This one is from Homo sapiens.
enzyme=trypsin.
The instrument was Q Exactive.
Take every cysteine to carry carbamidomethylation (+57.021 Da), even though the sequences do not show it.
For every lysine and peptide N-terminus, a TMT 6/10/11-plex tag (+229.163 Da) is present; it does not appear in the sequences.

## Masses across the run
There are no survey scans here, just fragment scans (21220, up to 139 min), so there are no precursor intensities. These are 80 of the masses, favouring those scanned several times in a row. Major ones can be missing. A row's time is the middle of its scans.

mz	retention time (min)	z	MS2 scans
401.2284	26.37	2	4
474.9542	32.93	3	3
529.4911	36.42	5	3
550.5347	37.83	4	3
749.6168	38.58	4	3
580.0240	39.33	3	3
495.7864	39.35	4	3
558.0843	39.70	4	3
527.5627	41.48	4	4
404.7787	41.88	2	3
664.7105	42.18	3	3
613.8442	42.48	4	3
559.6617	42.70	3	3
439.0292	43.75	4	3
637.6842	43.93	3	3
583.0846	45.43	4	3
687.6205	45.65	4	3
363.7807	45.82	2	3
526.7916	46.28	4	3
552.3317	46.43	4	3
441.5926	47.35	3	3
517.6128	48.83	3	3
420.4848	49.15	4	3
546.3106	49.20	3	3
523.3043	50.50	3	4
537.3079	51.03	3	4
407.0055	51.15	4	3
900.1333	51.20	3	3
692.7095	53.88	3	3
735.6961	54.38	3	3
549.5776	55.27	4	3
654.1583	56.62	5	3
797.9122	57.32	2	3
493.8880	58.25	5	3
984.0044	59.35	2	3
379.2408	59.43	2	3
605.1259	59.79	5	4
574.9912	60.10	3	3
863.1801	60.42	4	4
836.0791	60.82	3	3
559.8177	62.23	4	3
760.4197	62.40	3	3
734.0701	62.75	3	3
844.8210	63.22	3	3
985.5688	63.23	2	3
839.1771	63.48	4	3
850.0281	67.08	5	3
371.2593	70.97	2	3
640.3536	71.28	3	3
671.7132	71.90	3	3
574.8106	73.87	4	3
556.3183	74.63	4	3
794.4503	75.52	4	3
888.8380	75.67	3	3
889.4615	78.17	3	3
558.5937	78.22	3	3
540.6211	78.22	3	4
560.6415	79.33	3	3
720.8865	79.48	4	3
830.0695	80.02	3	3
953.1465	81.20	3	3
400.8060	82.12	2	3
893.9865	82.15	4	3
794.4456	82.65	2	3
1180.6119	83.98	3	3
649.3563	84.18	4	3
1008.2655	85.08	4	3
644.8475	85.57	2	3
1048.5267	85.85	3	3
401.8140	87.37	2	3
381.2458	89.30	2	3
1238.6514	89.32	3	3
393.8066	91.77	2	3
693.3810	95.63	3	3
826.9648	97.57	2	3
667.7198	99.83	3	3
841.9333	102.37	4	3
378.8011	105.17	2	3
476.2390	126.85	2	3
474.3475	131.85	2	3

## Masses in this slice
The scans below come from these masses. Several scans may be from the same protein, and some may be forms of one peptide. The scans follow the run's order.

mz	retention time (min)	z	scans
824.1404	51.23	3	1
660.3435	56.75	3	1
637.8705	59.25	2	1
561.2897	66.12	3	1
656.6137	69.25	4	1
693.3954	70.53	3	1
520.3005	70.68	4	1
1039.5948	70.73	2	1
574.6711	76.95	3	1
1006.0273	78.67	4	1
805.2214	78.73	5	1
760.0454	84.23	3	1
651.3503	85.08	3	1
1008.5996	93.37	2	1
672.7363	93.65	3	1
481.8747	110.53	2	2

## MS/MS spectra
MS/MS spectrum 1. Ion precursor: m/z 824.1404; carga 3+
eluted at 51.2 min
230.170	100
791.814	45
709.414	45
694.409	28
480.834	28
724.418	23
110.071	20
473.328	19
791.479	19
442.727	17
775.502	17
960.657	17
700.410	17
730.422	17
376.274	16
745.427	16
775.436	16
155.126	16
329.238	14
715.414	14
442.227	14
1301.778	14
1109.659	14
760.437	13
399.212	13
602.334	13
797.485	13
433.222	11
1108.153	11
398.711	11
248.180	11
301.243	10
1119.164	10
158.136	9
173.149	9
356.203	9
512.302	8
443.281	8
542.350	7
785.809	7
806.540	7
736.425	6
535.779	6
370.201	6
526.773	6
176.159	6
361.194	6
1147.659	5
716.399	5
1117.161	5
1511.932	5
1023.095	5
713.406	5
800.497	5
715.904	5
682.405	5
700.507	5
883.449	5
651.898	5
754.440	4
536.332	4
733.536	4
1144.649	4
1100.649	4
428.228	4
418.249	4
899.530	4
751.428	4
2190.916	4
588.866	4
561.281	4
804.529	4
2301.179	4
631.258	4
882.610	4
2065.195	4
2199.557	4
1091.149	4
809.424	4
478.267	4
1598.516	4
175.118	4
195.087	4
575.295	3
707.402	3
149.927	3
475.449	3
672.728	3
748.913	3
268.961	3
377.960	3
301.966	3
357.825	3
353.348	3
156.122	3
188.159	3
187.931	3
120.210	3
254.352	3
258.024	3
Matched peaks:
230.170 → whole tag
301.243 → a1
329.238 → b1
376.274 → y1
443.281 → b2
480.834 → y5^2
512.302 → b3-H3PO4
536.332 → b6-H3PO4^2
733.536 → y2
791.479 → p-H3PO4^3
791.814 → p-H3PO4^3+i
960.657 → y5
1301.778 → y8
Possible identities:
1) VNS(ph)TTKPEDGGLKK (confidence 65%)
2) VNST(ph)TKPEDGGLKK (confidence 15%)
3) VNSTT(ph)KPEDGGLKK (confidence 10%)
The doubt is over which residue is modified.

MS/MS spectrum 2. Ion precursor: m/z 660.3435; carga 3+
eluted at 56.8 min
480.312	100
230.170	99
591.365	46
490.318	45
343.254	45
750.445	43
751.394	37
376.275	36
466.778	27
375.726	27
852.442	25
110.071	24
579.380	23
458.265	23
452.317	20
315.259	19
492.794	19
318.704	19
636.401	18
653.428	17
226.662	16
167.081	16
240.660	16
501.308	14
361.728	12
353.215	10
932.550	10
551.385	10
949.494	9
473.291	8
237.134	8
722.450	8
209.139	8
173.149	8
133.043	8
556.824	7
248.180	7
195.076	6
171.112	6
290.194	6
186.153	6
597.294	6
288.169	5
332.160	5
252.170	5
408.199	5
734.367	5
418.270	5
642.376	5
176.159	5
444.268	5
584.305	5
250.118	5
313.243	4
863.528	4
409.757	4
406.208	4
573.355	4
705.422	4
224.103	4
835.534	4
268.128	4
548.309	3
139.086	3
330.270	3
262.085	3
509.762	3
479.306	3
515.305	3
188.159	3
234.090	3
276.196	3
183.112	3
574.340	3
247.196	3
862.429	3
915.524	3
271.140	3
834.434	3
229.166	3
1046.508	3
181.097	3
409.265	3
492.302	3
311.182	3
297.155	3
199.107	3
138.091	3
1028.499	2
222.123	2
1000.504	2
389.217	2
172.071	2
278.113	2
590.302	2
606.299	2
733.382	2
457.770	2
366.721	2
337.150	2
Matched peaks:
110.071 → immonium H
133.043 → immonium C(cam)
171.112 → internal PT-CO
172.071 → internal GN
181.097 → internal PT-H2O
199.107 → internal PT
209.139 → internal HV-CO
230.170 → whole tag
234.090 → internal TC-CO
237.134 → internal HV
240.660 → b2^2
262.085 → internal TC
271.140 → internal VGN
290.194 → b3^2
315.259 → a1
318.704 → b4^2
343.254 → b1
366.721 → b5-H2O^2
375.726 → b5^2
376.275 → y1
408.199 → internal HVGN
452.317 → a2
466.778 → b7-H3PO4^2
473.291 → y2-NH3
480.312 → b2
490.318 → y2
509.762 → y7-H3PO4^2
515.305 → b8-H3PO4^2
551.385 → a3
573.355 → y3-H2O
574.340 → y3-NH3
579.380 → b3
591.365 → y3
606.299 → b9-NH3^2
636.401 → b4
722.450 → a5
733.382 → y4-H2O
734.367 → y4-NH3
750.445 → b5
751.394 → y4
834.434 → y5-H2O
835.534 → a6
852.442 → y5
863.528 → b6
932.550 → b7-H3PO4
949.494 → y6
Possible identities:
1) LHVGNIS(ph)PTCTNK (confidence 99%)

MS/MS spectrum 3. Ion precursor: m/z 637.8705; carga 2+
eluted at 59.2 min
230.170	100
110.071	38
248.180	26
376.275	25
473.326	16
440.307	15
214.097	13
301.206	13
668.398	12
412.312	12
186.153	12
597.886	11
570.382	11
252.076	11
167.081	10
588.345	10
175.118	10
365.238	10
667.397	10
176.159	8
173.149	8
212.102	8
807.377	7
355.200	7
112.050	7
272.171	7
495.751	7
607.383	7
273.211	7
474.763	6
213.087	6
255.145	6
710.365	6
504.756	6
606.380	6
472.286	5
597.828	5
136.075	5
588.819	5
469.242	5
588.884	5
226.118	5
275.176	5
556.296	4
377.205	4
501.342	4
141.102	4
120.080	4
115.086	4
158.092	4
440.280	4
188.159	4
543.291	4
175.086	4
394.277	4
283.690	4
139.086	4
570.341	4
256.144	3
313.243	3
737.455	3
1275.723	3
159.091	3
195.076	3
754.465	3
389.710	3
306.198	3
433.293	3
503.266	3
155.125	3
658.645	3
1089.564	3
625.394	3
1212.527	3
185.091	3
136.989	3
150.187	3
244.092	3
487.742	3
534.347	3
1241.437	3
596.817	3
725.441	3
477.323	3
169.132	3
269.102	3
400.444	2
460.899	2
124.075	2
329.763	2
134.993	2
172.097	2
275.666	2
Matched peaks: -
Possible identities: unknown

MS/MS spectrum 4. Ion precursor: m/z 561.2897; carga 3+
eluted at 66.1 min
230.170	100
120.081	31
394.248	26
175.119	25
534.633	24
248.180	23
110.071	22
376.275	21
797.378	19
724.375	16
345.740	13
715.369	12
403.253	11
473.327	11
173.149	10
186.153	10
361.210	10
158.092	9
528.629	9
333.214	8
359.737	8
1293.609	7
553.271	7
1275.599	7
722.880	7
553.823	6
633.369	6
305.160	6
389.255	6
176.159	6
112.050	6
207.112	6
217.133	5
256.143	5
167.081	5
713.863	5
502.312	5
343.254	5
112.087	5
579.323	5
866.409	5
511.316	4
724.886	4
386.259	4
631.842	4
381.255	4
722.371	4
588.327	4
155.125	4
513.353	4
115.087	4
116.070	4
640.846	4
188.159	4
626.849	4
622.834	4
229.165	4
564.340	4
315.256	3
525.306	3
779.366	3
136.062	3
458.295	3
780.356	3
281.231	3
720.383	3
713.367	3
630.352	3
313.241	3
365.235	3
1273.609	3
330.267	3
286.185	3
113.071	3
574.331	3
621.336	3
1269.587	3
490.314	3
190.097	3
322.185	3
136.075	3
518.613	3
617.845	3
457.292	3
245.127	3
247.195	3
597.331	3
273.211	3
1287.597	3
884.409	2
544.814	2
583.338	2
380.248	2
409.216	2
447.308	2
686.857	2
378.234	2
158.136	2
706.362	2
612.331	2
Matched peaks:
112.087 → immonium R-NH3
120.081 → immonium F
158.092 → y1-NH3
175.119 → y1
230.170 → whole tag
305.160 → y2-NH3
322.185 → y2
333.214 → a1
359.737 → b2^2
361.210 → b1
394.248 → b3-H3PO4^2
409.216 → y3
528.629 → p-H3PO4^3
544.814 → b6-H3PO4^2
553.271 → y5
866.409 → y8-H3PO4
Possible identities:
1) MKS(ph)PFGSSFR (confidence 99%)

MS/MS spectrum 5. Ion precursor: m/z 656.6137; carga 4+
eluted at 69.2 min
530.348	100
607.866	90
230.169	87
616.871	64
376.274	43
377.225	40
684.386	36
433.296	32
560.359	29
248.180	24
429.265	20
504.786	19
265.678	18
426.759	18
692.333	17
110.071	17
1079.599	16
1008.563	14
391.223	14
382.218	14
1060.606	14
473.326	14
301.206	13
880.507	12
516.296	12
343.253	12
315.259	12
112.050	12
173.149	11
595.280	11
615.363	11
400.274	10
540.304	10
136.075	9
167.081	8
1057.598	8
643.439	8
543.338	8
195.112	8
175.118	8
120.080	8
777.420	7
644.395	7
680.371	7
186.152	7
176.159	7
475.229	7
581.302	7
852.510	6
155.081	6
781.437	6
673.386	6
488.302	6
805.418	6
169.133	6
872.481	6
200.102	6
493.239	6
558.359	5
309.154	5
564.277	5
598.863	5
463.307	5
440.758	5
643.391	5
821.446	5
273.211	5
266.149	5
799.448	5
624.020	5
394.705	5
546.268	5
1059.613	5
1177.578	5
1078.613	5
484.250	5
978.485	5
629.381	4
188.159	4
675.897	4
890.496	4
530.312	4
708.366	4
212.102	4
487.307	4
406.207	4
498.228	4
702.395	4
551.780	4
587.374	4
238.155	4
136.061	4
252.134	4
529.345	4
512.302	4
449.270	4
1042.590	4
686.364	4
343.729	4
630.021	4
Matched peaks:
110.071 → immonium H
120.080 → immonium F
230.169 → whole tag
273.211 → a1
301.206 → b1
376.274 → y1
377.225 → b5^2
504.786 → b8^2
540.304 → b9^2
1008.563 → b8
1079.599 → b9
Possible identities:
1) APQARPSAAQCLSHPWFLK (confidence 90%)

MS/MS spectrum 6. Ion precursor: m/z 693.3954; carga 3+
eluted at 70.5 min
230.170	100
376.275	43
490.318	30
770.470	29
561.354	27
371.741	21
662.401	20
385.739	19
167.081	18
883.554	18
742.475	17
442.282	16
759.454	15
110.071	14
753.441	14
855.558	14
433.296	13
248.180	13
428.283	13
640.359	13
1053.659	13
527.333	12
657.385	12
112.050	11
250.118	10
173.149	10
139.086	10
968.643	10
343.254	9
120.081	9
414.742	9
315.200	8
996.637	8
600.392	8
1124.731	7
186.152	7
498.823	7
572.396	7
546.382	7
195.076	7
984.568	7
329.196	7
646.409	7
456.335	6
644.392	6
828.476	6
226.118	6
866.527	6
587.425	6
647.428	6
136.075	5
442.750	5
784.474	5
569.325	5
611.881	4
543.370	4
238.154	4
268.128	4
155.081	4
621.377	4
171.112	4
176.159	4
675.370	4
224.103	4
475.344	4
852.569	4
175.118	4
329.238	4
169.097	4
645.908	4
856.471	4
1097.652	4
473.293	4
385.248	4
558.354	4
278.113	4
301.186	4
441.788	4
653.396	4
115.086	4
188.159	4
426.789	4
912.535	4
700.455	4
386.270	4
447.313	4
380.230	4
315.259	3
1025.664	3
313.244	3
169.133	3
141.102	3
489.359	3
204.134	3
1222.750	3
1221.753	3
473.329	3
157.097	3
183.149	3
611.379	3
Matched peaks:
157.097 → internal GV
171.112 → internal LG
230.170 → whole tag
329.196 → b4^2
376.275 → y1
380.230 → y5^2
385.739 → b5^2
386.270 → b1
414.742 → y6-H3PO4^2
442.282 → b6^2
473.293 → y2-NH3
490.318 → y2
498.823 → b7^2
527.333 → b8^2
558.354 → a3
561.354 → y3
569.325 → b3-NH3
611.379 → b10-H3PO4^2
611.881 → b10-H3PO4^2+i
640.359 → b4-NH3
644.392 → y4-H2O
657.385 → b4
662.401 → y4
742.475 → a5
753.441 → b5-NH3
759.454 → y5
770.470 → b5
828.476 → y6-H3PO4
855.558 → a6
866.527 → b6-NH3
883.554 → b6
968.643 → a7
984.568 → y8-H3PO4
996.637 → b7
1025.664 → a8
1053.659 → b8
1097.652 → y9-H3PO4
1221.753 → b10-H3PO4
1222.750 → b10-H3PO4+i
Possible identities:
1) REAALILGVS(ph)PTANK (confidence 99%)

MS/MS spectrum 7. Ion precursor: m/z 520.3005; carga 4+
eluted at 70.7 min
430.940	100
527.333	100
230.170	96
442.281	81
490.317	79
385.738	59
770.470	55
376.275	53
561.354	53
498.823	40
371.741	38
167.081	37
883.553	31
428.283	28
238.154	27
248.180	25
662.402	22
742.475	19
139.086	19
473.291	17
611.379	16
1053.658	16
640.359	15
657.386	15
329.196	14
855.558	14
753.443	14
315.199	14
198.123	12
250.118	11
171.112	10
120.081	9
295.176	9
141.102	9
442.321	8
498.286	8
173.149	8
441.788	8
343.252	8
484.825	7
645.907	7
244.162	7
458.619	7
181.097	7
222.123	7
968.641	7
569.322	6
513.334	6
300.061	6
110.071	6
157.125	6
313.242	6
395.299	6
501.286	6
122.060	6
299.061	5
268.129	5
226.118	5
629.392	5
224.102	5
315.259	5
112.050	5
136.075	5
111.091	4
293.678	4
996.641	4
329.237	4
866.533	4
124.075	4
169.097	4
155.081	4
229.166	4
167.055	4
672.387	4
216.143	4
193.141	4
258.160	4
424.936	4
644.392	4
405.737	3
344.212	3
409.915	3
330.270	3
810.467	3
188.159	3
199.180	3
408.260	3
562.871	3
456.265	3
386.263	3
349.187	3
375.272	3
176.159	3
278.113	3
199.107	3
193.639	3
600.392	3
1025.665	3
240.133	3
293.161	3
Same neutral mass as scan 6, at another charge and at about the same time. The peaks in common include scan 6's b7, b7^2, b8, b8^2, y1, y2, y3 and y4.
Matched peaks:
171.112 → internal LG
181.097 → internal PT-H2O
193.639 → b1^2
199.107 → internal PT
230.170 → whole tag
258.160 → b2^2
293.678 → b3^2
329.196 → b4^2
376.275 → y1
385.738 → b5^2
442.281 → b6^2
473.291 → y2-NH3
490.317 → y2
498.286 → b2-NH3
498.823 → b7^2
527.333 → b8^2
561.354 → y3
569.322 → b3-NH3
611.379 → b10-H3PO4^2
629.392 → a4
640.359 → b4-NH3
644.392 → y4-H2O
657.386 → b4
662.402 → y4
742.475 → a5
753.443 → b5-NH3
770.470 → b5
855.558 → a6
866.533 → b6-NH3
883.553 → b6
968.641 → a7
996.641 → b7
1025.665 → a8
1053.658 → b8
Possible identities:
1) REAALILGVS(ph)PTANK (confidence 99%)

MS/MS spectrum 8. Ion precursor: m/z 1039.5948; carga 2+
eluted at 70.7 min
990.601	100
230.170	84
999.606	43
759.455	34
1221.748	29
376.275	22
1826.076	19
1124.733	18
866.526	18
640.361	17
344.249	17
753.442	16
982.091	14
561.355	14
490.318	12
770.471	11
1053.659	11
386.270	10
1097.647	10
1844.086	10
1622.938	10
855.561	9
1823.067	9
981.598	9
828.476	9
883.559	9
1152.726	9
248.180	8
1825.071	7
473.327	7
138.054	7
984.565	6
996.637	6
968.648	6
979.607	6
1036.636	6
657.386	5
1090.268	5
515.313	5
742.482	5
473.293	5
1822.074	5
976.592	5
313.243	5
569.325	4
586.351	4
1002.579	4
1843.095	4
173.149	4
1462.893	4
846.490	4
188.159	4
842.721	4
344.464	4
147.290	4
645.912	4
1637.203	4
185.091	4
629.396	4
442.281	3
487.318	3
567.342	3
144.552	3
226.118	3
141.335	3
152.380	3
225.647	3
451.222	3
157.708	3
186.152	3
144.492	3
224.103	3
Same neutral mass as scan 7, at another charge and at about the same time. The peaks in common include scan 7's b4, b5, b6, b7, b8, y1, y2 and y3.
Matched peaks:
230.170 → whole tag
376.275 → y1
386.270 → b1
473.293 → y2-NH3
487.318 → a2
490.318 → y2
515.313 → b2
561.355 → y3
569.325 → b3-NH3
586.351 → b3
629.396 → a4
640.361 → b4-NH3
657.386 → b4
753.442 → b5-NH3
759.455 → y5
770.471 → b5
828.476 → y6-H3PO4
855.561 → a6
866.526 → b6-NH3
883.559 → b6
968.648 → a7
979.607 → b7-NH3
984.565 → y8-H3PO4
990.601 → p-H3PO4^2
996.637 → b7
1036.636 → b8-NH3
1053.659 → b8
1097.647 → y9-H3PO4
1124.733 → a9
1152.726 → b9
1221.748 → b10-H3PO4
Possible identities:
1) REAALILGVS(ph)PTANK (confidence 99%)

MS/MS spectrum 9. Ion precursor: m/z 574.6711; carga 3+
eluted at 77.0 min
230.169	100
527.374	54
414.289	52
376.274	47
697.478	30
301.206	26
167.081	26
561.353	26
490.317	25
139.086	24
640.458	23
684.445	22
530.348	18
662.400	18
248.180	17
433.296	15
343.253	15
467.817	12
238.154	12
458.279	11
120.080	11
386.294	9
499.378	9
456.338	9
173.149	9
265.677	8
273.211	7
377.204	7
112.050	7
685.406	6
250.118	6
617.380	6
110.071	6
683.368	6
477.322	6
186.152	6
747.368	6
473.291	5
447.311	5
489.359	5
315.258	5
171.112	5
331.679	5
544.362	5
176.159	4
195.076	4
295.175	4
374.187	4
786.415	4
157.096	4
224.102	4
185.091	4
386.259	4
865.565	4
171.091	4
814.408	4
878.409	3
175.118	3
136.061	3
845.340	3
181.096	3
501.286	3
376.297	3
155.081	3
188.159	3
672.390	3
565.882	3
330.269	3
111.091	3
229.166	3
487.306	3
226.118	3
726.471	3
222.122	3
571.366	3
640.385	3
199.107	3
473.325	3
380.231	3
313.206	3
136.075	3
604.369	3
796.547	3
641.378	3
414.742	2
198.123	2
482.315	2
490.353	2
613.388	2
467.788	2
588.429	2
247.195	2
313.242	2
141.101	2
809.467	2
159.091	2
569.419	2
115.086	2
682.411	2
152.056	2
Compared with scan 6, the neutral mass is about 356.17 Da lighter. Shared peaks include scan 6's y1, y2, y3, y4 and y5^2. Moved by the same mass: that scan's b4 to 301.206 (b1 here), b5 to 414.289 (b2 here), b6 to 527.374 (b3 here), b7 to 640.458 (b4 here), b8 to 697.478 (b5 here).
Matched peaks:
230.169 → whole tag
273.211 → a1
301.206 → b1
376.274 → y1
380.231 → y5^2
386.294 → a2
414.289 → b2
414.742 → y6-H3PO4^2
473.291 → y2-NH3
490.317 → y2
499.378 → a3
527.374 → b3
561.353 → y3
640.458 → b4
662.400 → y4
697.478 → b5
796.547 → b6
865.565 → b7-H3PO4
Possible identities:
1) ALILGVS(ph)PTANK (confidence 99%)

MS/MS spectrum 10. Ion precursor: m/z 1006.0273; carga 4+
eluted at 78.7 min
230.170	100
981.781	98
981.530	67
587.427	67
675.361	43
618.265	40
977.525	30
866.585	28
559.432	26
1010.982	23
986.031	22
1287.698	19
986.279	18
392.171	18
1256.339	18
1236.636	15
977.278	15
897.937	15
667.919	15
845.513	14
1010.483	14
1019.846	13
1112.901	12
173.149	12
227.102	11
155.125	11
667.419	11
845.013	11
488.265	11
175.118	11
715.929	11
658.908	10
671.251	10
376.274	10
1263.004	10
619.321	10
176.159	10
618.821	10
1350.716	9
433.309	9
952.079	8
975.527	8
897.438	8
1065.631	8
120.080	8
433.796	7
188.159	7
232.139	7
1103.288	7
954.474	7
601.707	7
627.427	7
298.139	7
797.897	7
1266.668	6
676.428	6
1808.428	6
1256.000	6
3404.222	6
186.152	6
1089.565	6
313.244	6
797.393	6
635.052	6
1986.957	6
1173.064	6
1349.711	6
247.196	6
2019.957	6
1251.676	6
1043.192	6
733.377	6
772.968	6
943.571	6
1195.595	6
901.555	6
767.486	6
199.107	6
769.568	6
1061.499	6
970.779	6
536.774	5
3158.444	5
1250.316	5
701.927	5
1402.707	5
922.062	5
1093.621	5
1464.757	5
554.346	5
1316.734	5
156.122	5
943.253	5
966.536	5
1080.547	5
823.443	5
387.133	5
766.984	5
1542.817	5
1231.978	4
Matched peaks:
120.080 → immonium F
175.118 → y1
230.170 → whole tag
232.139 → y2
298.139 → internal PEA
387.133 → internal PEC
392.171 → y3
433.796 → b4-H3PO4^2
488.265 → y6^2
536.774 → y7-NH3^2
559.432 → a1
587.427 → b1
618.265 → y5
618.821 → y8^2
619.321 → y8^2+i
667.419 → b8-H3PO4^2
667.919 → b8-H3PO4^2+i
671.251 → internal PEAEED
675.361 → y9^2
769.568 → a3
797.393 → y11^2
797.897 → y11^2+i
845.013 → b11-H3PO4^2
845.513 → b11-H3PO4^2+i
866.585 → b4-H3PO4
897.438 → y13^2
897.937 → y13^2+i
901.555 → b12-H3PO4^2
952.079 → b13-H3PO4^2
975.527 → y6
1010.483 → y15^2
1010.982 → y15^2+i
1089.565 → y7
1173.064 → y18-NH3^2
1236.636 → y8
1349.711 → y9
1350.716 → y9+i
1464.757 → y10
2019.957 → y15
Possible identities:
1) KPLS(ph)PVRDNIQLTPEAEEDIFNKPECGR via the M+1 peak (confidence 98%)

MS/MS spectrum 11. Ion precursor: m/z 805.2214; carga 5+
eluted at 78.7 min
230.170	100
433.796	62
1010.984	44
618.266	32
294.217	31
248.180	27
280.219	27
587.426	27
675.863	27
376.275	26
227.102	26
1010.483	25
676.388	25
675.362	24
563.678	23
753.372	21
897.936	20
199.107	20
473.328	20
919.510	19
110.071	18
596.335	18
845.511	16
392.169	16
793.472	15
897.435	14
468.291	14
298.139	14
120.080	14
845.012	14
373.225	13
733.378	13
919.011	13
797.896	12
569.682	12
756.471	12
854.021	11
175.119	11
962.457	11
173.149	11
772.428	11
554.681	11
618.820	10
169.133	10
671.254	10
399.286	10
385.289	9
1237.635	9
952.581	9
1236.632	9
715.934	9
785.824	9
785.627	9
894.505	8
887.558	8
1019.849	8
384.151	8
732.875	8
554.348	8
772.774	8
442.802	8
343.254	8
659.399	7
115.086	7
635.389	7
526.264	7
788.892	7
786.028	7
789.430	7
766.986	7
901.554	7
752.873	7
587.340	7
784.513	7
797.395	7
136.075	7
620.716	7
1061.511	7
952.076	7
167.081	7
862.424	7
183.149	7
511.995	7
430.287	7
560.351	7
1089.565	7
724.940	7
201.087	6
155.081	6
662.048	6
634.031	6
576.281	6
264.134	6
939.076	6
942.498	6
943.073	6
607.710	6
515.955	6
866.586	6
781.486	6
Matched peaks:
120.080 → immonium F
175.119 → y1
230.170 → whole tag
294.217 → b1^2
298.139 → internal PEA
392.169 → y3
399.286 → b3^2
433.796 → b4-H3PO4^2
515.955 → b9^3
587.426 → b1
596.335 → b11^3
618.266 → y5
618.820 → y8^2
634.031 → b12^3
671.254 → internal PEAEED
675.362 → y9^2
675.863 → y9^2+i
732.875 → y10^2
733.378 → y10^2+i
797.395 → y11^2
797.896 → y11^2+i
845.012 → b11-H3PO4^2
845.511 → b11-H3PO4^2+i
866.586 → b4-H3PO4
897.435 → y13^2
897.936 → y13^2+i
901.554 → b12-H3PO4^2
952.076 → b13-H3PO4^2
952.581 → b13-H3PO4^2+i
1010.483 → y15^2
1010.984 → y15^2+i
1089.565 → y7
1236.632 → y8
1237.635 → y8+i
Possible identities:
1) KPLS(ph)PVRDNIQLTPEAEEDIFNKPECGR via the M+2 peak (confidence 95%)

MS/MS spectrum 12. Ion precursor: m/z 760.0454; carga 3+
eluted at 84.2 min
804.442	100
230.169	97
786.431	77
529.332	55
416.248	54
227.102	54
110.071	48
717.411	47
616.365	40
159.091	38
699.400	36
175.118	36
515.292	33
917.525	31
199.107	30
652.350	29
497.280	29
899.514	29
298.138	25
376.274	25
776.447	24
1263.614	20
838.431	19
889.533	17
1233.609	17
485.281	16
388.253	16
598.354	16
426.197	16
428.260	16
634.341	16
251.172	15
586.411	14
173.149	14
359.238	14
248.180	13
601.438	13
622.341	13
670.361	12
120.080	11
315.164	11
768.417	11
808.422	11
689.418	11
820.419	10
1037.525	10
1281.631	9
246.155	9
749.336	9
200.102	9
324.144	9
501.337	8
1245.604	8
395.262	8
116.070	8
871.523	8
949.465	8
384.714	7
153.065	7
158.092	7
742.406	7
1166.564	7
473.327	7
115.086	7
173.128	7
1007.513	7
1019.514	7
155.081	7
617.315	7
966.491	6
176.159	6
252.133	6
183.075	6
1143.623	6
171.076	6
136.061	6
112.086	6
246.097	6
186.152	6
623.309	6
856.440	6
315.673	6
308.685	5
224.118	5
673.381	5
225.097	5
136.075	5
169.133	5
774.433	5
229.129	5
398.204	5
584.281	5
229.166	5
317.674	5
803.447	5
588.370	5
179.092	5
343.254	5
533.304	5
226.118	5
Matched peaks:
110.071 → immonium H
112.086 → immonium R-NH3
158.092 → y1-NH3
159.091 → immonium W
175.118 → y1
199.107 → internal PE-CO
200.102 → internal AQ
225.097 → internal HS
227.102 → internal PE
229.129 → y2-NH3
230.169 → whole tag
246.155 → y2
298.138 → internal PEA
324.144 → internal WH
359.238 → y3
388.253 → a1
416.248 → b1
426.197 → internal PEAQ
428.260 → y4-H3PO4
501.337 → a2
515.292 → y5-H3PO4
529.332 → b2
588.370 → a3
598.354 → b3-H2O
616.365 → b3
652.350 → y6-H3PO4
689.418 → a4
699.400 → b4-H2O
717.411 → b4
749.336 → internal PEAQWH
776.447 → a5
786.431 → b5-H2O
804.442 → b5
838.431 → y7-H3PO4
889.533 → a6
899.514 → b6-H2O
917.525 → b6
966.491 → y8-H3PO4
1037.525 → y9-H3PO4
1143.623 → b8
1166.564 → y10-H3PO4
1263.614 → y11-H3PO4
Possible identities:
1) WLSTSIPEAQWHSS(ph)LAR (confidence 90%)
2) WLSTSIPEAQWHS(ph)SLAR (confidence 5%)
The doubt is over which residue is modified.

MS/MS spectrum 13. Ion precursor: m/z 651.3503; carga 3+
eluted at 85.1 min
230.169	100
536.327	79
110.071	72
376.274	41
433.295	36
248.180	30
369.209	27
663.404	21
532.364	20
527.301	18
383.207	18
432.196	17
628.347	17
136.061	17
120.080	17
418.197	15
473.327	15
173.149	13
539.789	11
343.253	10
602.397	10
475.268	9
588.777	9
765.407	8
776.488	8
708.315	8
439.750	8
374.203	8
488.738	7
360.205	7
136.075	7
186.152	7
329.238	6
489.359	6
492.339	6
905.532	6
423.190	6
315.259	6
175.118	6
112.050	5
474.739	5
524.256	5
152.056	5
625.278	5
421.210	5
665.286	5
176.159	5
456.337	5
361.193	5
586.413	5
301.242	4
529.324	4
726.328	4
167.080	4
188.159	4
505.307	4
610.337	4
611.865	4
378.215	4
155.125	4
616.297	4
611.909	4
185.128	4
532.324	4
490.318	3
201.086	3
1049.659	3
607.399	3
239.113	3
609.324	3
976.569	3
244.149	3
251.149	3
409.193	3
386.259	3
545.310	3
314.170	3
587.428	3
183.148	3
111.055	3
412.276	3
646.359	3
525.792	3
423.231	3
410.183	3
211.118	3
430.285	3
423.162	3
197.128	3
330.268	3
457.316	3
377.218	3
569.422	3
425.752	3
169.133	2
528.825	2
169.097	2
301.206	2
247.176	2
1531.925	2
Matched peaks:
110.071 → immonium H
185.128 → internal LA
201.086 → internal AE
211.118 → internal TH-CO
230.169 → whole tag
239.113 → internal TH
251.149 → internal HL
314.170 → internal LAE
315.259 → a1
343.253 → b1
376.274 → y1
383.207 → b5-H3PO4^2
412.276 → b2-H3PO4
423.190 → b5-H2O^2
423.231 → internal THLA
432.196 → b5^2
433.295 → y2
439.750 → b6-H3PO4^2
475.268 → b7-H3PO4^2
488.738 → b6^2
524.256 → b7^2
527.301 → b3-H3PO4
532.364 → y3
536.327 → y8-H2O^2
539.789 → b8-H3PO4^2
588.777 → b8^2
625.278 → b3
628.347 → b4-H3PO4
663.404 → y4
708.315 → b4-H2O
726.328 → b4
765.407 → b5-H3PO4
776.488 → y5
905.532 → y6
976.569 → y7
Possible identities:
1) IS(ph)DTHLAEIMVGK (confidence 80%)
2) ISDT(ph)HLAEIMVGK (confidence 20%)
The doubt is over which residue is modified.

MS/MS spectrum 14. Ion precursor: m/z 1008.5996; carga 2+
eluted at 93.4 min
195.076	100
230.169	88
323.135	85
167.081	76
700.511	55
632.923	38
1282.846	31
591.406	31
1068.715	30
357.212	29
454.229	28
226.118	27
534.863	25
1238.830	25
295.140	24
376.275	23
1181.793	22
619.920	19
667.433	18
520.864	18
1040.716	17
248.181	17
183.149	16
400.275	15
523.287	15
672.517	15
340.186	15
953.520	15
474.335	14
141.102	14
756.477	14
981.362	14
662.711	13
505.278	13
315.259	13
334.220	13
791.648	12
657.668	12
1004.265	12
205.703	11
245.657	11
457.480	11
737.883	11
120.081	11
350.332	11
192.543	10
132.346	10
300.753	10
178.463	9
Matched peaks:
230.169 → whole tag
315.259 → a1
340.186 → y3-NH3
357.212 → y3
523.287 → y5-H3PO4
591.406 → b7^2
632.923 → b8-H2O^2
672.517 → a2
700.511 → b2
1040.716 → a6
1068.715 → b6
1181.793 → b7
1282.846 → b8
Possible identities:
1) IKPTGLLTIPS(ph)PQI (confidence 85%)
2) other (confidence 15%)

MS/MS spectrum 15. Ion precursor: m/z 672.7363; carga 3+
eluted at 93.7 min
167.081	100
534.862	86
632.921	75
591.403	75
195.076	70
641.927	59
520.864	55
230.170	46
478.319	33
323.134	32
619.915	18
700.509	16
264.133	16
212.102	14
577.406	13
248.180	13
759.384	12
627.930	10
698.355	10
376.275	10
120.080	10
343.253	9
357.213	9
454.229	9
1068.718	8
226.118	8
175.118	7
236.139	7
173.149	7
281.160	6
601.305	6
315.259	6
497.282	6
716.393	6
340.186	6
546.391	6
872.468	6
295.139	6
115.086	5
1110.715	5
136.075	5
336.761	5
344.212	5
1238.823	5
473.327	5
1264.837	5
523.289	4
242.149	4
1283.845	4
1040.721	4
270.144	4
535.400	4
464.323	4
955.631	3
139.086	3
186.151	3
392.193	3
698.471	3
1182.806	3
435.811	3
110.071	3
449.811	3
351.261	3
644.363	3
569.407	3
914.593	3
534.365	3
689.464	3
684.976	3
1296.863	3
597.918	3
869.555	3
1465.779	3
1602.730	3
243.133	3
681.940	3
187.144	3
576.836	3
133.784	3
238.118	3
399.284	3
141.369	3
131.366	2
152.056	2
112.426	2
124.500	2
The same neutral mass as scan 14, at another charge and at about the same time. Shared peaks include that scan's b2, b6, b7^2 and y3.
Matched peaks:
230.170 → whole tag
242.149 → y2-H2O
243.133 → y2-NH3
315.259 → a1
340.186 → y3-NH3
343.253 → b1
357.213 → y3
399.284 → b3^2
449.811 → b4^2
478.319 → b5^2
523.289 → y5-H3PO4
534.862 → b6^2
591.403 → b7^2
632.921 → b8-H2O^2
641.927 → b8^2
689.464 → b9-H2O^2
698.471 → b9^2
700.509 → b2
955.631 → b5
1040.721 → a6
1068.718 → b6
1264.837 → b8-H2O
Possible identities:
1) IKPTGLLTIPS(ph)PQI (confidence 70%)
2) IKPTGLLT(ph)IPSPQI (confidence 30%)
The doubt is over which residue is modified.

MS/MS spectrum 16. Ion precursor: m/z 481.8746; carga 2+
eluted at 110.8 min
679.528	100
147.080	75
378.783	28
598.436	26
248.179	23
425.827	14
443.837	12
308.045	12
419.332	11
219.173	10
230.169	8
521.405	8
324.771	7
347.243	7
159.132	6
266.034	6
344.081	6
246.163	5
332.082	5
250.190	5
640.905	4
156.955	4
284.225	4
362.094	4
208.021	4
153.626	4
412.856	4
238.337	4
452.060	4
Matched peaks: -
Possible identities: no confident match

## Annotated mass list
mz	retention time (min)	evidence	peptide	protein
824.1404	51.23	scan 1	VNS(ph)TTKPEDGGLKK (site uncertain)	DCAF1
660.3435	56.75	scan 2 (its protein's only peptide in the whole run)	LHVGNIS(ph)PTCTNK	RBM4 (rests on one peptide)
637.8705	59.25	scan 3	unknown	-
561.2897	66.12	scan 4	MKS(ph)PFGSSFR	DCAF1
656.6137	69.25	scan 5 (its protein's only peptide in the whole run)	APQARPSAAQCLSHPWFLK	OBSCN (rests on one peptide)
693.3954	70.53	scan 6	REAALILGVS(ph)PTANK	DNAJC19
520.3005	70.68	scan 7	REAALILGVS(ph)PTANK	DNAJC19
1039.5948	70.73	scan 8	REAALILGVS(ph)PTANK	DNAJC19
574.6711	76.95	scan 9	ALILGVS(ph)PTANK	DNAJC19
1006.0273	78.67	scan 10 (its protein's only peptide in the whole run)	KPLS(ph)PVRDNIQLTPEAEEDIFNKPECGR via the M+1 peak	EXO1 (rests on one peptide)
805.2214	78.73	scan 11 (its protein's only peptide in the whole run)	KPLS(ph)PVRDNIQLTPEAEEDIFNKPECGR via the M+2 peak	EXO1 (rests on one peptide)
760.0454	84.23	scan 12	WLSTSIPEAQWHSS(ph)LAR (site uncertain)	FASN
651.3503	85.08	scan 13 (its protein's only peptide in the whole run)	IS(ph)DTHLAEIMVGK (site uncertain)	SPIN3 (rests on one peptide)
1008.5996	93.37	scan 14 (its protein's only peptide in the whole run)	IKPTGLLTIPS(ph)PQI	TBCK (rests on one peptide)
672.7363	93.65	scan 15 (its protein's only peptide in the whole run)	IKPTGLLTIPS(ph)PQI (site uncertain)	TBCK (rests on one peptide)
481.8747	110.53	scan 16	unknown	-

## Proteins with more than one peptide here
- Scans 1 and 4: 2 peptides of DDB1- and CUL4-associated factor 1 (DCAF1, Q9Y4B6). These scans cover residues 253-266 and 1326-1335 of its 1507 residues.
- Scans 6, 7, 8 and 9: 2 peptides of Mitochondrial import inner membrane translocase subunit TIM14 (DNAJC19, Q96DA6). These scans cover residues 61-75 of its 116 residues.